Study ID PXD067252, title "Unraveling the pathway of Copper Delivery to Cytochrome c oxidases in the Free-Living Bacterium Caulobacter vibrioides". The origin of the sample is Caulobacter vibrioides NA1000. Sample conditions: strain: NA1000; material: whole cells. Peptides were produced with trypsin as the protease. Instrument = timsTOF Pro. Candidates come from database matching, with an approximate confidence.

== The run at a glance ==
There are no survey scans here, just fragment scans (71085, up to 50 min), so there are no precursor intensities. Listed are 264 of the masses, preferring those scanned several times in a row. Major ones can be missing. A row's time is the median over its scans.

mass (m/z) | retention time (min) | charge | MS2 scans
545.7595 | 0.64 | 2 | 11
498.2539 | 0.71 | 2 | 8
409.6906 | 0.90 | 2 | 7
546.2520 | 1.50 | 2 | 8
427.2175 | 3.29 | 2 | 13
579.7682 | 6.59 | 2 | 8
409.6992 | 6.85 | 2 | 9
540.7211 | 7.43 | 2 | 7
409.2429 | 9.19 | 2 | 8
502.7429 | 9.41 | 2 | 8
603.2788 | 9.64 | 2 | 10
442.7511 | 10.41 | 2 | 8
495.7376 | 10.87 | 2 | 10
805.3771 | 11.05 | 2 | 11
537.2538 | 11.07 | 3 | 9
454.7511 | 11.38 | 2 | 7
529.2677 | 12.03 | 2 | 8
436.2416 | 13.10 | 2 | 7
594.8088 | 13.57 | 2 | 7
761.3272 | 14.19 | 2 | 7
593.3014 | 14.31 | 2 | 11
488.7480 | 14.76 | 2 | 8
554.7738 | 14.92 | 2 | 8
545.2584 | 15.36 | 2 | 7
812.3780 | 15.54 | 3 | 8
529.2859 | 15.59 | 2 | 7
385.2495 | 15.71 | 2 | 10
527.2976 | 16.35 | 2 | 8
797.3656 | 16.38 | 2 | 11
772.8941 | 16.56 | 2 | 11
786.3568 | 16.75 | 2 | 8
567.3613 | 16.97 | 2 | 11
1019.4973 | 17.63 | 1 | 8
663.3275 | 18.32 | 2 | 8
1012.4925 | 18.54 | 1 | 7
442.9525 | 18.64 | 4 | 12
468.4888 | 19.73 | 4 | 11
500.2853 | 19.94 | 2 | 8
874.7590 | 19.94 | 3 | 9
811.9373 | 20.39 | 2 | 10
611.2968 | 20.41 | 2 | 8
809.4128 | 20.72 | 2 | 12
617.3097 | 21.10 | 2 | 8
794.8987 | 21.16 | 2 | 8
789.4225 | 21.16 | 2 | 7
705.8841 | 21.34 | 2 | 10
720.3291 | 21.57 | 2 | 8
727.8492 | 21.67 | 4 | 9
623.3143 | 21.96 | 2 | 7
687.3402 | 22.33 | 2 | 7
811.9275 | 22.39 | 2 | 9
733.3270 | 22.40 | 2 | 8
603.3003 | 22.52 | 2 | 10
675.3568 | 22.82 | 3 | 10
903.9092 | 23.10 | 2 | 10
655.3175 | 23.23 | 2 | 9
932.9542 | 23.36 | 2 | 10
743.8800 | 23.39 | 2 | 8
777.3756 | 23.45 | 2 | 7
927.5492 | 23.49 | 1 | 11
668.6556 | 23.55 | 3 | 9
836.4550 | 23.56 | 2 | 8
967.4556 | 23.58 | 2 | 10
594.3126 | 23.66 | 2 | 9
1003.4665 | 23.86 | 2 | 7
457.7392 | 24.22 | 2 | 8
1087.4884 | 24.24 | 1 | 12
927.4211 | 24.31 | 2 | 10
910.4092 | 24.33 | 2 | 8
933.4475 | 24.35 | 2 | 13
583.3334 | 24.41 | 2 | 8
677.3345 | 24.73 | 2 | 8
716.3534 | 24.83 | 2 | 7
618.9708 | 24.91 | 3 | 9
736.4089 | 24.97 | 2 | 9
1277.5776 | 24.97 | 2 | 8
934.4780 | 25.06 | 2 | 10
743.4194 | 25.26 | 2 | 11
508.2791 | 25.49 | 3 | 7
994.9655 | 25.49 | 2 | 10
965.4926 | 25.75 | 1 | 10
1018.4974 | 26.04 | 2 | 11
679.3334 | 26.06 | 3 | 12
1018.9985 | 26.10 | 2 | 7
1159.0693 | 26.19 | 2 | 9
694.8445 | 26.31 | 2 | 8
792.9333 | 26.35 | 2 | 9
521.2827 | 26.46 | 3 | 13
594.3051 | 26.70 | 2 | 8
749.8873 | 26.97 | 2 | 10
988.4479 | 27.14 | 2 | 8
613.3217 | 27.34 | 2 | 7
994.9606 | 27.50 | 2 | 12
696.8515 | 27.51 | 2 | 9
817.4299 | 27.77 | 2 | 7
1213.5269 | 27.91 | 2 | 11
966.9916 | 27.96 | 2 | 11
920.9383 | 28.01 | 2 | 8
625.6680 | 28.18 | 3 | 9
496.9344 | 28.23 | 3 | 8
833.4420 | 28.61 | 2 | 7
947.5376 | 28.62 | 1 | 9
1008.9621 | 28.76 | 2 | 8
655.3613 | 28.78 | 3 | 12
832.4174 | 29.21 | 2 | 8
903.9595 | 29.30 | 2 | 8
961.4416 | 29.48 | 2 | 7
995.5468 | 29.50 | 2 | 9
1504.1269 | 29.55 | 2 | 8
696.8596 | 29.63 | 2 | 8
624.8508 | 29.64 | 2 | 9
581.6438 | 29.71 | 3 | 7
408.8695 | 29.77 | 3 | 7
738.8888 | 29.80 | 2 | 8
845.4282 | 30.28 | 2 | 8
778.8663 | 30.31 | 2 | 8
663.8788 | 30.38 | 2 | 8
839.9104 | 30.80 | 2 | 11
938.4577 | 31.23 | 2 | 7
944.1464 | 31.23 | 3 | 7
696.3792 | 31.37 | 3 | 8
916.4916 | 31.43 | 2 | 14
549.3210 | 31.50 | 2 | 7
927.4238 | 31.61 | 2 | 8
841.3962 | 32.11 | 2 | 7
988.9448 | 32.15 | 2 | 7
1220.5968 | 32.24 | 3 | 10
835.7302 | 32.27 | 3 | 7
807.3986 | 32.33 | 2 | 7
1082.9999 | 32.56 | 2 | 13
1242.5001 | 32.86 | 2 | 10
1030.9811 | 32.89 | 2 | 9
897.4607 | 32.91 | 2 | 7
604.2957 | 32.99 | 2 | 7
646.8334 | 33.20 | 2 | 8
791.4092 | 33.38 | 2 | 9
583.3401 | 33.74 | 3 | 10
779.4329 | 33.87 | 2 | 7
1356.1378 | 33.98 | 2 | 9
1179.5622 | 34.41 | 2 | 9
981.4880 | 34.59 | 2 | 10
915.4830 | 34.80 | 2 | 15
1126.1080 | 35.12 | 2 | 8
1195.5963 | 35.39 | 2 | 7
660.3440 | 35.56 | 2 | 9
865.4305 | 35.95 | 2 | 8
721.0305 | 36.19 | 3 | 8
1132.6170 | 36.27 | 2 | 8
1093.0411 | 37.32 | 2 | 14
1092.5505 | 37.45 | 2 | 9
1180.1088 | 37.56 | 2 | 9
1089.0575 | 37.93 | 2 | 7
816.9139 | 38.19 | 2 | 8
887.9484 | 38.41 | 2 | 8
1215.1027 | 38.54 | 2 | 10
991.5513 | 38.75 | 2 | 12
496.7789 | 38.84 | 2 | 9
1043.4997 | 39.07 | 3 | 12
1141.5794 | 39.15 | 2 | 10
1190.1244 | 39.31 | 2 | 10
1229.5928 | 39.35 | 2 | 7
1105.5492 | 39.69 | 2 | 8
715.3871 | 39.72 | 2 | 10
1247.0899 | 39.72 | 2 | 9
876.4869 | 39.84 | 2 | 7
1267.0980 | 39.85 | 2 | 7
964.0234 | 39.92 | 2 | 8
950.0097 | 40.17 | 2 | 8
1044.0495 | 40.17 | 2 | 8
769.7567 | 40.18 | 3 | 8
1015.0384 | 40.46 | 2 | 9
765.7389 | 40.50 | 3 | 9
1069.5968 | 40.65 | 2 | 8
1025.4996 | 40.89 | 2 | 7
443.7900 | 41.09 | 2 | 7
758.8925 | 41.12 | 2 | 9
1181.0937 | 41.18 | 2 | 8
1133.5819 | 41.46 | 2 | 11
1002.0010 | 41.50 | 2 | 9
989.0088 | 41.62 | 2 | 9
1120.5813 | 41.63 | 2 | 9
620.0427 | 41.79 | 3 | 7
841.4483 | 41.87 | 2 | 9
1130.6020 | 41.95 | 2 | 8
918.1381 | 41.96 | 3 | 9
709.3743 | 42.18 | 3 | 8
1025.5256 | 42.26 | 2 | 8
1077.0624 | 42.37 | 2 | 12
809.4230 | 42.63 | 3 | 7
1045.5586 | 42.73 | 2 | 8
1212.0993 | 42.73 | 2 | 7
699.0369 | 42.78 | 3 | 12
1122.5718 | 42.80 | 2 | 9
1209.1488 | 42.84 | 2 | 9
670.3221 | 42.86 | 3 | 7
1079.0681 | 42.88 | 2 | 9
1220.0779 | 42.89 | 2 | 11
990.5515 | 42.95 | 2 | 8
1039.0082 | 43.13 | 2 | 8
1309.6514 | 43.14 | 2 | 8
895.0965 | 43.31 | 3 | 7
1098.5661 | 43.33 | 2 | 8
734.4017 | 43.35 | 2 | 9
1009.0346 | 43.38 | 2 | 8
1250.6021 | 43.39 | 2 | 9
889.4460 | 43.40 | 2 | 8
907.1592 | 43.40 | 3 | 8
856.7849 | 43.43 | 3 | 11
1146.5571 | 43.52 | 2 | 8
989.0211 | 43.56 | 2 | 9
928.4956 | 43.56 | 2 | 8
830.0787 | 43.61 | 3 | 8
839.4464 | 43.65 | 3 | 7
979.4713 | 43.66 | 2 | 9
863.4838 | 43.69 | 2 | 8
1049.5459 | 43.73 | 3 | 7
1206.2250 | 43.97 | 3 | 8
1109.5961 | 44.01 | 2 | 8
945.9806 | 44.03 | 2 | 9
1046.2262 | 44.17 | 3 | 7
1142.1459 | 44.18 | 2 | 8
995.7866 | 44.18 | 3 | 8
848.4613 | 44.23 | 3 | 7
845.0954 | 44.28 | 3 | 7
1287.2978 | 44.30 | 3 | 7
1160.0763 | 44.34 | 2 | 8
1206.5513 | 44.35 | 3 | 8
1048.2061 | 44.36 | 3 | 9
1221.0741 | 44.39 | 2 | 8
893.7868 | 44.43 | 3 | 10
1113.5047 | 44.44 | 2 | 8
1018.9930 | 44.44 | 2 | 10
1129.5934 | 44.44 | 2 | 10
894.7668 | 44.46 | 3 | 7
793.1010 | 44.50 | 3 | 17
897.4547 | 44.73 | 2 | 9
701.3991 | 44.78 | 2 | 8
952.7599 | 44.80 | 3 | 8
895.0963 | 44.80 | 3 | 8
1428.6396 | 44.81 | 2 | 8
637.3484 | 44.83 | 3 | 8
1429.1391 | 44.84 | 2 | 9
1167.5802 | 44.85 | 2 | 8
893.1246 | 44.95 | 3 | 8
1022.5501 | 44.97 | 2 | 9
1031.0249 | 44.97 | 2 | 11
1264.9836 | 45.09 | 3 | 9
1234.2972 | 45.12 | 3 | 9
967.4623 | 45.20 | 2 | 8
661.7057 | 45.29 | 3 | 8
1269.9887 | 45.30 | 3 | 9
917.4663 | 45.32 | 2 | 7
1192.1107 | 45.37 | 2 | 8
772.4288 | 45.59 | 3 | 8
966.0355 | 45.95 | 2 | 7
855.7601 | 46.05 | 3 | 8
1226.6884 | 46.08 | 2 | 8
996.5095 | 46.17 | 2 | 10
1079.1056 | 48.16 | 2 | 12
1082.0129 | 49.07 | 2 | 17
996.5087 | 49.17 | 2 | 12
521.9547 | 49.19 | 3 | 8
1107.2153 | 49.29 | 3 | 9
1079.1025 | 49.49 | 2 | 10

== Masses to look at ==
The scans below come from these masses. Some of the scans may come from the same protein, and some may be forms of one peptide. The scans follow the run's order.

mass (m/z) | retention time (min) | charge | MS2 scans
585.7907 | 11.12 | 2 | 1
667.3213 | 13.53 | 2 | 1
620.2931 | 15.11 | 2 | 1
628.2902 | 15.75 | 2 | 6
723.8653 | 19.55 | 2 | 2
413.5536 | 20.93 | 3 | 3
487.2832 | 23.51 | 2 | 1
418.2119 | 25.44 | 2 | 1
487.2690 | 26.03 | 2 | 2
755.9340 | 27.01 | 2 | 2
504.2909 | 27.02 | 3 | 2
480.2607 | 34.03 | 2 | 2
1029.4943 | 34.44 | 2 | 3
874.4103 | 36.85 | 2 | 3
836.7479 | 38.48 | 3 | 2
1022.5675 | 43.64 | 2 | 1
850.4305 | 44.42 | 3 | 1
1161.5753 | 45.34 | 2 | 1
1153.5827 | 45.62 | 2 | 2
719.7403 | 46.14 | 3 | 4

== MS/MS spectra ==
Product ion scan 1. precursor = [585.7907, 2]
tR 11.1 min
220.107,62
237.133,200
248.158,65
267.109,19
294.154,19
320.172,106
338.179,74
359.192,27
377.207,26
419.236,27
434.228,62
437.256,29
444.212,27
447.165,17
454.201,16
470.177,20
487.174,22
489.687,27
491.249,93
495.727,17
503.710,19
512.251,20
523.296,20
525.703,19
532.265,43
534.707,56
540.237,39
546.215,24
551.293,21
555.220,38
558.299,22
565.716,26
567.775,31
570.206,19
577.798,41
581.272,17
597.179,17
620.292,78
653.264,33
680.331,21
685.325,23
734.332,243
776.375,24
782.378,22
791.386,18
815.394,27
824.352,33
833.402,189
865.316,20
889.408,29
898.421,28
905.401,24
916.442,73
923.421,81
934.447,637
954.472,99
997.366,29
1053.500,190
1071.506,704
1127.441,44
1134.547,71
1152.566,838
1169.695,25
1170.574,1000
Proposed peptide: VHTVNEGGETK (0.99)
Marked peaks: y2 at 248.158, y3 at 377.207, y4 at 434.228, y5 at 491.249, y6 at 620.292, y7 at 734.332, y8 at 833.402, y9 at 934.447, y10 at 1071.506, b2 at 237.133, b3 at 338.179, b4 at 437.256, b5 at 551.293, b6 at 680.331, b9 at 923.421, y3-H2O at 359.192, y8-H2O at 815.394, y9-H2O at 916.442, y10-H2O at 1053.500, b3-H2O at 320.172, b4-H2O at 419.236, b8-H2O at 776.375, b9-H2O at 905.401, a5 at 523.296, prec at 1170.574, internal-TVNE at 444.212

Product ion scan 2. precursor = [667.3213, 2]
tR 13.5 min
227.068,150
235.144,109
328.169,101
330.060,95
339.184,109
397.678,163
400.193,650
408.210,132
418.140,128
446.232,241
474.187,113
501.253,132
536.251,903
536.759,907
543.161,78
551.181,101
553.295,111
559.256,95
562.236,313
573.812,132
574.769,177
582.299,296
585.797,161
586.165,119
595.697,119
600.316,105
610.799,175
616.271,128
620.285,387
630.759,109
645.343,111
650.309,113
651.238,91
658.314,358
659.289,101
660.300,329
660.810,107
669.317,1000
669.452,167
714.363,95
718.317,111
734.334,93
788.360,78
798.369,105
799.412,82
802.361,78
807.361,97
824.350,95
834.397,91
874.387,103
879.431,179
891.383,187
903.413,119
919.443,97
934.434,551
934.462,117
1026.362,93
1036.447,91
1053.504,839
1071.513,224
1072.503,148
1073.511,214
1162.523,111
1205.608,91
Against scan 1, the neutral mass is about 163.06 Da heavier. Shared peaks include that scan's y6, y7, y9 and y10. Shifted by that mass: that scan's b2 to 400.193 (b3 here), b3 to 501.253 (b4 here), b4 to 600.316 (b5 here), b5 to 714.363 (b6 here).
Proposed peptide: YVHTVNEGGETK (0.99)
Marked peaks: y6 at 620.285, y7 at 734.334, y9 at 934.434, y10 at 1071.513, y10²⁺ at 536.251, y11²⁺ at 585.797, b3 at 400.193, b4 at 501.253, b5 at 600.316, b6 at 714.363, y10-H2O at 1053.504, b5-H2O at 582.299, a2 at 235.144, prec-H2O²⁺ at 658.314

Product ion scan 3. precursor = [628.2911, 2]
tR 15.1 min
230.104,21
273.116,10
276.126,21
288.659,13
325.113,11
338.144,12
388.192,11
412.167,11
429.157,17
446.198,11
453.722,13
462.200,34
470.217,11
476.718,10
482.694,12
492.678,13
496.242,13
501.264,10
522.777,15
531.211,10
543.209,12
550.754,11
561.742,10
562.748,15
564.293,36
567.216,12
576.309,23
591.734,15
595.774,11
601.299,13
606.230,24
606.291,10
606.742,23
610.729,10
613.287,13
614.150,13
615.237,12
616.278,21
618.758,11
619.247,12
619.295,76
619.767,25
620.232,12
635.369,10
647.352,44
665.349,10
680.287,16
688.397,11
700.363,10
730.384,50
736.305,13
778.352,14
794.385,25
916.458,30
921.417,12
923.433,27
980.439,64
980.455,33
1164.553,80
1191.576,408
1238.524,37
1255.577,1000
Proposed peptide: M[Oxidation]KGEM[Oxidation]ASGGVTR (0.90)
Marked peaks: y6 at 576.309, y6²⁺ at 288.659, y7 at 647.352, y8 at 794.385, y9 at 923.433, y10 at 980.439, b4 at 462.200, b6 at 680.287, y8-CH4SO at 730.384, b6-CH4SO at 616.278, prec-H2O²⁺ at 619.295, prec-NH3²⁺ at 619.767, prec at 1255.577

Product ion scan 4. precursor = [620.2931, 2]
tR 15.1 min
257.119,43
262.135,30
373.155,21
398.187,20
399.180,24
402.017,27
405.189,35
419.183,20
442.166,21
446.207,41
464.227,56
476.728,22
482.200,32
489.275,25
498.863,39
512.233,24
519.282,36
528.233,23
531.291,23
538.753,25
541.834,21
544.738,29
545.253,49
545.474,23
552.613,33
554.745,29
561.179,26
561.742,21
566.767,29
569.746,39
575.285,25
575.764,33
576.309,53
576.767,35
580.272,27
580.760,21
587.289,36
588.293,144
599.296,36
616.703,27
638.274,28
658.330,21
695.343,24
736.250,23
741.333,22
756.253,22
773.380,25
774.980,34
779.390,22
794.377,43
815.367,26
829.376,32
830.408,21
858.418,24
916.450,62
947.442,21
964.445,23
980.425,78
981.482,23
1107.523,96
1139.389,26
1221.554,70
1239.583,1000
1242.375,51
Relative to scan 3, the neutral mass is about 16.00 Da lighter. The peaks in common include scan 3's y6 and y8. Shifted by that mass: that scan's b4 to 446.207.
Proposed peptide: MKGEM[Oxidation]ASGGVTR (0.80); alternatively M[Oxidation]KGEMASGGVTR (0.05)
These differ only in where the modification sits.
Marked peaks (first sequence): y5 at 489.275, y6 at 576.309, y8 at 794.377, b4 at 446.207, y10-CH4SO at 916.450, prec-CH4SO²⁺ at 588.293, prec at 1239.583

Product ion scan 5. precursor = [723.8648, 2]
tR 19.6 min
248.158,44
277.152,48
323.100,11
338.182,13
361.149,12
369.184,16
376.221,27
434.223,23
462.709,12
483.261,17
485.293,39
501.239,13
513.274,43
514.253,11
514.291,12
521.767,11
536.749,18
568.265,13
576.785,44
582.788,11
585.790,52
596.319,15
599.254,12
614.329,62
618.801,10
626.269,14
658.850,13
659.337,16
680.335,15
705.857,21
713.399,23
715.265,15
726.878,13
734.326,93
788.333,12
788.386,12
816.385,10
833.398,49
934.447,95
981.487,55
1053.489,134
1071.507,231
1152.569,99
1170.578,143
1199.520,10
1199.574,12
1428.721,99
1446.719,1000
Relative to scan 2, the neutral mass is about 113.09 Da heavier. Recurring here: that scan's y7, y9, y10 and y11²⁺. Shifted by that mass: scan 2's b3 to 513.274 (b4 here), b4 to 614.329 (b5 here), b5 to 713.399 (b6 here).
Proposed peptide: LYVHTVNEGGETK (0.99)
Marked peaks: y2 at 248.158, y4 at 434.223, y7 at 734.326, y8 at 833.398, y9 at 934.447, y10 at 1071.507, y11 at 1170.578, y11²⁺ at 585.790, b2 at 277.152, b3 at 376.221, b4 at 513.274, b5 at 614.329, b6 at 713.399, b11 at 1199.574, y8-NH3 at 816.385, y11-H2O at 1152.569, y11-H2O²⁺ at 576.785, b5-H2O at 596.319, b10-NH3 at 1053.489, prec at 1446.719, internal-VHT at 338.182

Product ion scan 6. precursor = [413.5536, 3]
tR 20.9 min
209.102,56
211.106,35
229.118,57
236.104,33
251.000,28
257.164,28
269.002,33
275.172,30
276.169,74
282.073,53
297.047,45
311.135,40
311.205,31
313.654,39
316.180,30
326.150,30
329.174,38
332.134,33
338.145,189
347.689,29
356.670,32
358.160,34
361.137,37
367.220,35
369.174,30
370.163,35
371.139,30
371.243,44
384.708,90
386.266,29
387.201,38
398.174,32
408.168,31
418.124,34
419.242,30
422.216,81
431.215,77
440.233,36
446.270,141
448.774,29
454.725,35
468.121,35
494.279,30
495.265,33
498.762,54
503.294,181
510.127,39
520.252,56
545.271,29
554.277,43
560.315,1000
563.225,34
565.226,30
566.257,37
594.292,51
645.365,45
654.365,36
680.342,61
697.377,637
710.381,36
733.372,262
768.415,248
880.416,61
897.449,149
Proposed peptide: IEVEAHGGGLTR (0.99)
Marked peaks: y2 at 276.169, y4 at 446.270, y5 at 503.294, y6 at 560.315, y7 at 697.377, y8 at 768.415, y8²⁺ at 384.708, y9 at 897.449, y10²⁺ at 498.762, y3-H2O at 371.243, y7-NH3 at 680.342, y9-NH3 at 880.416, y9-H2O²⁺ at 440.233, y11-H2O²⁺ at 554.277, internal-AH at 209.102, internal-EV-H2O at 211.106, internal-EV at 229.118, internal-EAH at 338.145, internal-EVE at 358.160

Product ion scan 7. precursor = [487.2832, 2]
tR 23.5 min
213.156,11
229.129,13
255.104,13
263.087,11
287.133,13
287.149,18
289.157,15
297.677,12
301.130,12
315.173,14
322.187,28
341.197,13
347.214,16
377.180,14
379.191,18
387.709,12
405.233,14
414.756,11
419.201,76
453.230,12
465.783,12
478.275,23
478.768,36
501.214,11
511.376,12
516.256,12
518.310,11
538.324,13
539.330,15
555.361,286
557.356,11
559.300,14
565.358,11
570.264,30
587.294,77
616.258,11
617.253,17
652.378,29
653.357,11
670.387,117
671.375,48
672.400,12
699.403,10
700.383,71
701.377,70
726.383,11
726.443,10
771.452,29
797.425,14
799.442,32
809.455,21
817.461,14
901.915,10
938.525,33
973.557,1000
Proposed peptide: FRDPALVR (0.99)
Marked peaks: y5 at 555.361, y6 at 670.387, b3 at 419.201, b4 at 516.256, b5 at 587.294, b6 at 700.383, b7 at 799.442, y6-H2O at 652.378, y6-NH3 at 653.357, y7-NH3 at 809.455, y7-NH3²⁺ at 405.233, b2-NH3 at 287.149, b5-NH3 at 570.264, a5 at 559.300, a7 at 771.452, prec-H2O²⁺ at 478.275, prec-NH3²⁺ at 478.768, prec at 973.557

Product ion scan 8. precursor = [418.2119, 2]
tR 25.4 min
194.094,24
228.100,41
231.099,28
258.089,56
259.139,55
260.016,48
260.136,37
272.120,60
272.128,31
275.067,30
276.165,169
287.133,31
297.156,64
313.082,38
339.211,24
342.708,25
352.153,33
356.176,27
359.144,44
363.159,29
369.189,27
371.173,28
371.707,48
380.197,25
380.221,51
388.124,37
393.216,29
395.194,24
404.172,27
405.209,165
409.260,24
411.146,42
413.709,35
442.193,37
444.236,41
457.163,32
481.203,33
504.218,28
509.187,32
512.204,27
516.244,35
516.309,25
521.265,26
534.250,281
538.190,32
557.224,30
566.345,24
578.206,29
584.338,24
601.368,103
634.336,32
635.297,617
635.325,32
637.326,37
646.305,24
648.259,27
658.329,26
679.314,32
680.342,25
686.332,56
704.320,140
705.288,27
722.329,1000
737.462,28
Proposed peptide: ISTEETR (0.99)
Marked peaks: y2 at 276.165, y3 at 405.209, y4 at 534.250, y5 at 635.297, y6 at 722.329, y2-NH3 at 259.139, y4-H2O at 516.244, y6-H2O at 704.320

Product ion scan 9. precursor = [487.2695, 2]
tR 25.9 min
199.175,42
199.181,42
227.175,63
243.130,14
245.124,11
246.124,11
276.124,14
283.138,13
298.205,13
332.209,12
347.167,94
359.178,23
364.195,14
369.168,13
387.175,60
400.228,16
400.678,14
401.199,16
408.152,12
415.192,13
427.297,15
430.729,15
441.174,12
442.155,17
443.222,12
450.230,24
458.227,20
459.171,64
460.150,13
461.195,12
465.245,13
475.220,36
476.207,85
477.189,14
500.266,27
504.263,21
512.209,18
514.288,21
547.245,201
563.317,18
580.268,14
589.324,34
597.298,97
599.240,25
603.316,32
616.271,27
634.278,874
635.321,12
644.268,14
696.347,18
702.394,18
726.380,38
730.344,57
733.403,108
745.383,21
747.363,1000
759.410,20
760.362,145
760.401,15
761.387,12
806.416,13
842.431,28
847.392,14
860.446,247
Proposed peptide: ILLSAEGDR (0.99)
Marked peaks: y3 at 347.167, y4 at 476.207, y5 at 547.245, y6 at 634.278, y7 at 747.363, y8 at 860.446, y8²⁺ at 430.729, b2 at 227.175, b4 at 427.297, y6-H2O at 616.271, y7-NH3 at 730.344, y8-H2O at 842.431, a2 at 199.181

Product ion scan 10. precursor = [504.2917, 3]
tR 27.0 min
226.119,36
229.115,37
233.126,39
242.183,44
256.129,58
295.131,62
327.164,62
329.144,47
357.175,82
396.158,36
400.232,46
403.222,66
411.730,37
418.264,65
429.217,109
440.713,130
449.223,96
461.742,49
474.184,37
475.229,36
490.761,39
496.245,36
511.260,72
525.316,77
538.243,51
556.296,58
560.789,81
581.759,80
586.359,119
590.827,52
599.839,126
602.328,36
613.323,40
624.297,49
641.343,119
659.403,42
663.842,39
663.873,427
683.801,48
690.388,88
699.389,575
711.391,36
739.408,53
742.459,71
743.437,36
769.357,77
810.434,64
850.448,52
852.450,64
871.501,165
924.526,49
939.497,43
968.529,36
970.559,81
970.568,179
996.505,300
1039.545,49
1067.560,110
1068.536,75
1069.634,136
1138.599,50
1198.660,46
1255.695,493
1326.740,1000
Proposed peptide: IAAGEVVERPASAIK (0.99)
Marked peaks: y4 at 418.264, y6 at 586.359, y7 at 742.459, y8 at 871.501, y9 at 970.568, y10 at 1069.634, y11 at 1198.660, y11²⁺ at 599.839, y12 at 1255.695, y13 at 1326.740, y13²⁺ at 663.873, y14²⁺ at 699.389, b12²⁺ at 590.827, y14-H2O²⁺ at 690.388, internal-PAS at 256.129, internal-PASA at 327.164, internal-AAGE at 329.144, internal-AGEV at 357.175

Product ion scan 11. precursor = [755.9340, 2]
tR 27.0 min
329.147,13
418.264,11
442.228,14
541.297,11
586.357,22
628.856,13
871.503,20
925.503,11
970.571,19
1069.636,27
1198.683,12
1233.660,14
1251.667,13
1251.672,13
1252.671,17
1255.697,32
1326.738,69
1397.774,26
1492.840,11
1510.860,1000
The same neutral mass as scan 10, in a different charge state and at about the same time. Shared peaks include scan 10's y4, y6, y8, y9, y10, y11, y12 and y13.
Proposed peptide: IAAGEVVERPASAIK (0.99)
Marked peaks: y4 at 418.264, y6 at 586.357, y8 at 871.503, y9 at 970.571, y10 at 1069.636, y11 at 1198.683, y12 at 1255.697, y13 at 1326.738, y14 at 1397.774, b5 at 442.228, b6 at 541.297, b9 at 925.503, b13 at 1251.667, b13-H2O at 1233.660, prec at 1510.860, internal-AAGE at 329.147, b13 isotope at 1252.671

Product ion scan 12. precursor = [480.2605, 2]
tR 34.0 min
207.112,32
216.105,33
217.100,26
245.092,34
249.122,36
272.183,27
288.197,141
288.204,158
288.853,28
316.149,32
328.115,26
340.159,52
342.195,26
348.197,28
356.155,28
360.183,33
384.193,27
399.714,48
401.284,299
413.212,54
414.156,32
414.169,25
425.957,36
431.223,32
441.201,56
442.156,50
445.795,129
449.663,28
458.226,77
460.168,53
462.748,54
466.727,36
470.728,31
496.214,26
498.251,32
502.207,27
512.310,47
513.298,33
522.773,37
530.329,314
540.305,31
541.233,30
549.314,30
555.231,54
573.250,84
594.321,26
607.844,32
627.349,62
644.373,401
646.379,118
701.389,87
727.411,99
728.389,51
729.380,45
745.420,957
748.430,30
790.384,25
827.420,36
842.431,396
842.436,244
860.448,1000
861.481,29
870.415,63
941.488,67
Proposed peptide: VDTNELIR (0.99)
Marked peaks: y2 at 288.204, y3 at 401.284, y4 at 530.329, y5 at 644.373, y6 at 745.420, y7 at 860.448, b3 at 316.149, y4-NH3 at 513.298, y5-NH3 at 627.349, y6-H2O at 727.411, y6-NH3 at 728.389, y7-H2O at 842.436, internal-TNEL at 458.226, internal-DTNE at 460.168

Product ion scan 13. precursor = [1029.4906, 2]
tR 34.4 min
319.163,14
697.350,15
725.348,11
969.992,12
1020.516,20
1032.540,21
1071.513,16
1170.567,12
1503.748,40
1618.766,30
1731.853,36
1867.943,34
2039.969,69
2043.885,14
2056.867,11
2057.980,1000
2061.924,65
Proposed peptide: YYLN[Deamidated]GLYVHTVNEGGETK (0.90)
Marked peaks: y10 at 1071.513, y11 at 1170.567, y14 at 1503.748, y15 at 1618.766, y16 at 1731.853, b6 at 725.348, a6 at 697.350, prec at 2057.980

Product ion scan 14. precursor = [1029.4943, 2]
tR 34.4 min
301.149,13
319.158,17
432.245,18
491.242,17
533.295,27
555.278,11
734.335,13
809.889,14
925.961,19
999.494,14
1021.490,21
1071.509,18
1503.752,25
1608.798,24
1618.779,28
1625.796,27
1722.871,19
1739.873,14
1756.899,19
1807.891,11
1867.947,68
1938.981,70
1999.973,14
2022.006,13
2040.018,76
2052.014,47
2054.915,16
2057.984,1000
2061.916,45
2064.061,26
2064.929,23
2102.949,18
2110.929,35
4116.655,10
The same precursor as scan 13 and at about the same time. Recurring here: scan 13's y10, y14 and y15.
Proposed peptide: YYLN[Deamidated]GLYVHTVNEGGETK (0.90)
Marked peaks: y5 at 491.242, y7 at 734.335, y10 at 1071.509, y14 at 1503.752, y15 at 1618.779, y15²⁺ at 809.889, prec at 2057.984

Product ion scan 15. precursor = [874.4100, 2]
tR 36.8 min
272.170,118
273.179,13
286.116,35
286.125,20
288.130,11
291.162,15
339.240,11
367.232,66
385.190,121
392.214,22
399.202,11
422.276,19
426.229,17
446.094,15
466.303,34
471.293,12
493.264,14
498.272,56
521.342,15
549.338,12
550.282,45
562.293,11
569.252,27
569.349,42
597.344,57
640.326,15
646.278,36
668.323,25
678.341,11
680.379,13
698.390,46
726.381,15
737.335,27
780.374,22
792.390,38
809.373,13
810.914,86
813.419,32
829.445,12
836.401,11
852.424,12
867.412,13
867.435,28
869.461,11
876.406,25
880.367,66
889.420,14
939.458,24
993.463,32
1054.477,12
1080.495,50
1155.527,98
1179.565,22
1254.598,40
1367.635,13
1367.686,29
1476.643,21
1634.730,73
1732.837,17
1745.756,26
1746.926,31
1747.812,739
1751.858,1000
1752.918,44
Proposed peptide: LPDGADVSLSFSGDDPR (0.90)
Marked peaks: y2 at 272.170, y6 at 646.278, y8 at 880.367, y9 at 993.463, y10 at 1080.495, y11 at 1179.565, y16 at 1634.730, b6 at 569.252, b7 at 668.323, b15 at 1476.643, b8-H2O at 737.335, a7 at 640.326, prec at 1747.812

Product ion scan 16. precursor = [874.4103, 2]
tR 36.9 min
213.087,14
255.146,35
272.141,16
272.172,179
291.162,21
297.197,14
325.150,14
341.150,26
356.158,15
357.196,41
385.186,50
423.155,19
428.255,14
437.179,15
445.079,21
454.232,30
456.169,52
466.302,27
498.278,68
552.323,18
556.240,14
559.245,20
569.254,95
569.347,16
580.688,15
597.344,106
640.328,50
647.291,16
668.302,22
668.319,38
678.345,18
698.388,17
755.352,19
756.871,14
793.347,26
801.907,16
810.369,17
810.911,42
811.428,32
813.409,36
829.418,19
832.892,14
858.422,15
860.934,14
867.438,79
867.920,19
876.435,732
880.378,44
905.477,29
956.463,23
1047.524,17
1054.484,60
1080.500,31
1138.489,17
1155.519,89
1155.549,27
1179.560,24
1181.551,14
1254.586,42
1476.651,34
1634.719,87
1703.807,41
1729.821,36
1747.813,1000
The same precursor as scan 15 and at about the same time. Shared peaks include scan 15's b6, b7, b15, y2, y8, y10, y11 and y16.
Proposed peptide: LPDGADVSLSFSGDDPR (0.99)
Marked peaks: y2 at 272.172, y5 at 559.245, y7 at 793.347, y8 at 880.378, y10 at 1080.500, y11 at 1179.560, y16 at 1634.719, b5 at 454.232, b6 at 569.254, b7 at 668.319, b8 at 755.352, b15 at 1476.651, y2-NH3 at 255.146, a7 at 640.328, prec at 1747.813

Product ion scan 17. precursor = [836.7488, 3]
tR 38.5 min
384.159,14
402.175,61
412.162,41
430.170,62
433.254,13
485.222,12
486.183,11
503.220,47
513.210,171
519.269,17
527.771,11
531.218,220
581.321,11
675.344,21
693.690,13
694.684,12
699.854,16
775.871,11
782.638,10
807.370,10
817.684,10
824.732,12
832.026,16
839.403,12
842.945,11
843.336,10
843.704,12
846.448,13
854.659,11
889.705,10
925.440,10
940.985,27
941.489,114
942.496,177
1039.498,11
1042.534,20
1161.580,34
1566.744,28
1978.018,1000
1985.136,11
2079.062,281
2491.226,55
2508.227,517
Proposed peptide: EGGWTPPTQRPMDLPGLNEVSAR (0.90)
Marked peaks: y6 at 675.344, y9 at 942.496, y13²⁺ at 699.854, y17²⁺ at 940.985, y18 at 1978.018, y19 at 2079.062, y21²⁺ at 1161.580, b4 at 430.170, b5 at 531.218, b14 at 1566.744, b4-H2O at 412.162, b5-H2O at 513.210, a4 at 402.175, a5 at 503.220, prec at 2508.227

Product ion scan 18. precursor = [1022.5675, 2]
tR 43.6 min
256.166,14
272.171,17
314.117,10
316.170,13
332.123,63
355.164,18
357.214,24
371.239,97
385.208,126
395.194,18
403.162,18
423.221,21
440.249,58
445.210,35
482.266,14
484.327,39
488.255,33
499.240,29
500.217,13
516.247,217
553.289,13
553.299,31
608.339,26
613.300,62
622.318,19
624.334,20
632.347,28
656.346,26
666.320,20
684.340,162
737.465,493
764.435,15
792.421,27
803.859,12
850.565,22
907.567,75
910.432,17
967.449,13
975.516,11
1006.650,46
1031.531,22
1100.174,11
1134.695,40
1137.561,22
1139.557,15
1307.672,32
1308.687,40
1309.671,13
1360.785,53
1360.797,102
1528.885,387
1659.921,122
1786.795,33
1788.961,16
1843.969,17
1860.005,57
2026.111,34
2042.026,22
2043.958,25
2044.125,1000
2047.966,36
Proposed peptide: ALAEMPAPEGAVGIPGVIVPR (0.99)
Marked peaks: y2 at 272.171, y3 at 371.239, y4 at 484.327, y7 at 737.465, y8 at 850.565, y9 at 907.567, y10 at 1006.650, y12 at 1134.695, y14 at 1360.797, y16 at 1528.885, y17 at 1659.921, y18 at 1788.961, y19 at 1860.005, b3 at 256.166, b4 at 385.208, b5 at 516.247, b6 at 613.300, b7 at 684.340, b9 at 910.432, b10 at 967.449, b12 at 1137.561, b14 at 1307.672, b7-H2O at 666.320, a4 at 357.214, a5 at 488.255, a7 at 656.346, prec at 2044.125, internal-APEG at 355.164, internal-PAPE at 395.194, internal-LAEM at 445.210

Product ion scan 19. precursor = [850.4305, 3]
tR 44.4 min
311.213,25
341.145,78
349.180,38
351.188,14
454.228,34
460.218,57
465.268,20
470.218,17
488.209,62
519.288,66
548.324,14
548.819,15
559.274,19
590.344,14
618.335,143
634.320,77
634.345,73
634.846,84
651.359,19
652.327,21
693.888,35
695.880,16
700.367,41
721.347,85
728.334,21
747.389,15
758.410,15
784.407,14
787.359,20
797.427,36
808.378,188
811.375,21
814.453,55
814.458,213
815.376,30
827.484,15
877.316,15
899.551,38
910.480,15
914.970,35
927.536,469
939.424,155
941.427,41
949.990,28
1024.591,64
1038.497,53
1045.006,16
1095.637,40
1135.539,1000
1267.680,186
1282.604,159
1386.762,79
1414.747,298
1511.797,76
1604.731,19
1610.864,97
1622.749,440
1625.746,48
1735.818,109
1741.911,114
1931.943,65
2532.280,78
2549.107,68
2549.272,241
Proposed peptide: SRFNLPVLPAGDFPVMSSDGLSSR (0.99)
Marked peaks: y3 at 349.180, y5 at 519.288, y6 at 634.320, y7 at 721.347, y8 at 808.378, y9 at 939.424, y9²⁺ at 470.218, y10 at 1038.497, y11 at 1135.539, y12 at 1282.604, y16 at 1622.749, y17 at 1735.818, y19 at 1931.943, b5 at 618.335, b7 at 814.458, b8 at 927.536, b9 at 1024.591, b10 at 1095.637, b10²⁺ at 548.324, b12 at 1267.680, b12²⁺ at 634.345, b13 at 1414.747, b14 at 1511.797, b15 at 1610.864, b16 at 1741.911, b17²⁺ at 914.970, y11-H2O²⁺ at 559.274, y16-H2O at 1604.731, b7-NH3 at 797.427, b14-H2O²⁺ at 747.389, b18-NH3²⁺ at 949.990, a5 at 590.344, a8 at 899.551, prec at 2549.272, internal-PAGD at 341.145, b12²⁺ isotope at 634.846

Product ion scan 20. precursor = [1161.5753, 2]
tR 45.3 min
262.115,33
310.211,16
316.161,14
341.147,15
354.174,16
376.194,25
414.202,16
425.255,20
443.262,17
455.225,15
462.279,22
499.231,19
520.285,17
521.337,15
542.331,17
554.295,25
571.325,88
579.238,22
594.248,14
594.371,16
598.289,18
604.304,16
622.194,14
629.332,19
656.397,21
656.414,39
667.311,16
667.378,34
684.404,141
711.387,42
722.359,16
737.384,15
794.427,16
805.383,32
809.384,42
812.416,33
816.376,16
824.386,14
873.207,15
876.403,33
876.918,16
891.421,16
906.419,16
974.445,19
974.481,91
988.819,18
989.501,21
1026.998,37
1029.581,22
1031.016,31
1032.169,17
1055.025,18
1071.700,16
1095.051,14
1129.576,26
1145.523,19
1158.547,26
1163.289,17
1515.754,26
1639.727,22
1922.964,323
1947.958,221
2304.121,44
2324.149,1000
Proposed peptide: FNLPVLPAGDFPVM[Oxidation]SSDGLSSR (0.60)
Marked peaks: y17²⁺ at 876.403, y19 at 1947.958, y19²⁺ at 974.481, y20²⁺ at 1031.016, b2 at 262.115, b5 at 571.325, b6 at 684.404, b4-NH3 at 455.225, b5-NH3 at 554.295, b6-NH3 at 667.378, a6 at 656.414, prec-CH4SO²⁺ at 1129.576, internal-LPV at 310.211, internal-PAGD at 341.147

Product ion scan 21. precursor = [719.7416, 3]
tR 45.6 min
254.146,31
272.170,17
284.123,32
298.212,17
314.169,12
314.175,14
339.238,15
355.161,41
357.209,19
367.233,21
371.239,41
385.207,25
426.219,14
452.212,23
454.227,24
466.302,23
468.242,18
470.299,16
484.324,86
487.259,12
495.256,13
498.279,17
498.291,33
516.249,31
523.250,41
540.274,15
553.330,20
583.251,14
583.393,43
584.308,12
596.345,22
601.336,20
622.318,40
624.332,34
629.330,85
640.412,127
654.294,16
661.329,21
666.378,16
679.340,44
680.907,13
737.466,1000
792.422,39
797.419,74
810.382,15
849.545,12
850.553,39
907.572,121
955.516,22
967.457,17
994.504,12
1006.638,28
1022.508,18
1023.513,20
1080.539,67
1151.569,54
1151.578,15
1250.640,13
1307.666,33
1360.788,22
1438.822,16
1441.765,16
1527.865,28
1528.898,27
Relative to scan 18, this peptide measures about 113.08 Da heavier. The peaks in common include that scan's y3, y4, y7, y8, y9, y10, y14 and y16. Shifted by that mass: that scan's b4 to 498.291 (b5 here), b5 to 629.330 (b6 here), b7 to 797.419 (b8 here), b9 to 1023.513 (b10 here), b10 to 1080.539 (b11 here).
Proposed peptide: LALAEMPAPEGAVGIPGVIVPR (0.99)
Marked peaks: y2 at 272.170, y3 at 371.239, y4 at 484.324, y5 at 583.393, y6 at 640.412, y7 at 737.466, y8 at 850.553, y9 at 907.572, y10 at 1006.638, y14 at 1360.788, y14²⁺ at 680.907, y16 at 1528.898, b3 at 298.212, b5 at 498.291, b6 at 629.330, b8 at 797.419, b10 at 1023.513, b11 at 1080.539, b12 at 1151.578, b13 at 1250.640, b14 at 1307.666, a5 at 470.299, a6 at 601.336, internal-PEG at 284.123, internal-LAE at 314.169, internal-APEG at 355.161, internal-VGIP at 367.233, internal-ALAE at 385.207, internal-PAPEG at 452.212, internal-PEGAV at 454.227, internal-PGVIV at 466.302, internal-PAPEGA at 523.250

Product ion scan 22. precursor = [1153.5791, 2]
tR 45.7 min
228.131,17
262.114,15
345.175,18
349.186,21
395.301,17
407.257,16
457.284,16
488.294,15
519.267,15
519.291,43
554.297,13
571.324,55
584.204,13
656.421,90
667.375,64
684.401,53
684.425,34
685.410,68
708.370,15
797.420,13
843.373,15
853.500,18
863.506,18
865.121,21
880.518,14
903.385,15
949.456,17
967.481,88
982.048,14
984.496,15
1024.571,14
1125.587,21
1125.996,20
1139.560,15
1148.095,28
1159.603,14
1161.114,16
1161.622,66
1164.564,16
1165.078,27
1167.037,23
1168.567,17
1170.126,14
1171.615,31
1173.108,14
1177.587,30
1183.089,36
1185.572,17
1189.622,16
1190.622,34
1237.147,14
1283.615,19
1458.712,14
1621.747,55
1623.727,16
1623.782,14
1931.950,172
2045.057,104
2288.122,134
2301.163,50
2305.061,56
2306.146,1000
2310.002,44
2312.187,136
Against scan 19, the neutral mass is about 243.13 Da lighter. Recurring here: scan 19's y3, y5 and y19. Moved by the same mass: that scan's b7 to 571.324 (b5 here), b8 to 684.401 (b6 here), b13 to 1171.615 (b11 here).
Proposed peptide: FNLPVLPAGDFPVMSSDGLSSR (0.90)
Marked peaks: y3 at 349.186, y5 at 519.291, y19 at 1931.950, y20 at 2045.057, b2 at 262.114, b5 at 571.324, b6 at 684.401, b11 at 1171.615, b5-NH3 at 554.297, b6-NH3 at 667.375, prec at 2306.146

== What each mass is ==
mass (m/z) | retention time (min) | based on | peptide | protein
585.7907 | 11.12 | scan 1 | VHTVNEGGETK | dnaN
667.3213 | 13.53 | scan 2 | YVHTVNEGGETK | dnaN
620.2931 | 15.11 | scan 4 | MKGEM[Oxidation]ASGGVTR (site uncertain) | mutL
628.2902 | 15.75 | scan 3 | M[Oxidation]KGEM[Oxidation]ASGGVTR | mutL
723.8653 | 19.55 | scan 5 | LYVHTVNEGGETK | dnaN
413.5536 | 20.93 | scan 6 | IEVEAHGGGLTR | mutL
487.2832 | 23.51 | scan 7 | FRDPALVR | mutL
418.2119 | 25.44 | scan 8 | ISTEETR | dnaN
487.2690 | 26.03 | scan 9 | ILLSAEGDR | dnaN
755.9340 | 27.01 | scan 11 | IAAGEVVERPASAIK | mutL
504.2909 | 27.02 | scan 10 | IAAGEVVERPASAIK | mutL
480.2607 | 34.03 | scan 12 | VDTNELIR | dnaN
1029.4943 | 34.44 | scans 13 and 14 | YYLN[Deamidated]GLYVHTVNEGGETK | dnaN
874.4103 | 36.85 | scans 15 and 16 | LPDGADVSLSFSGDDPR | dnaN
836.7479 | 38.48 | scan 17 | EGGWTPPTQRPMDLPGLNEVSAR | mutL
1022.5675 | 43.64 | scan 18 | ALAEMPAPEGAVGIPGVIVPR | dnaN
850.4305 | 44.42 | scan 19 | SRFNLPVLPAGDFPVMSSDGLSSR | dnaN
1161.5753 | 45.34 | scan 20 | FNLPVLPAGDFPVM[Oxidation]SSDGLSSR (uncertain) | dnaN, if the peptide is right
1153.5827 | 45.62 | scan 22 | FNLPVLPAGDFPVMSSDGLSSR | dnaN
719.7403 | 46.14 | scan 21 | LALAEMPAPEGAVGIPGVIVPR | dnaN

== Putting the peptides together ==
- Scans 1, 2, 5, 8, 9, 12, 13, 14, 15, 16, 18, 19, 21 and 22: 12 peptides of Beta sliding clamp (dnaN, B8GXP6). These scans cover residues 33-41, 81-97, 105-128, 131-138, 147-171 and 182-203 of its 372 residues. Scan 20 may belong here too.
- Scans 3, 4, 6, 7, 10, 11 and 17: 5 peptides of DNA mismatch repair protein MutL (mutL, B8H173). These scans cover residues 14-28, 42-53, 317-324, 382-404 and 485-496 of its 637 residues.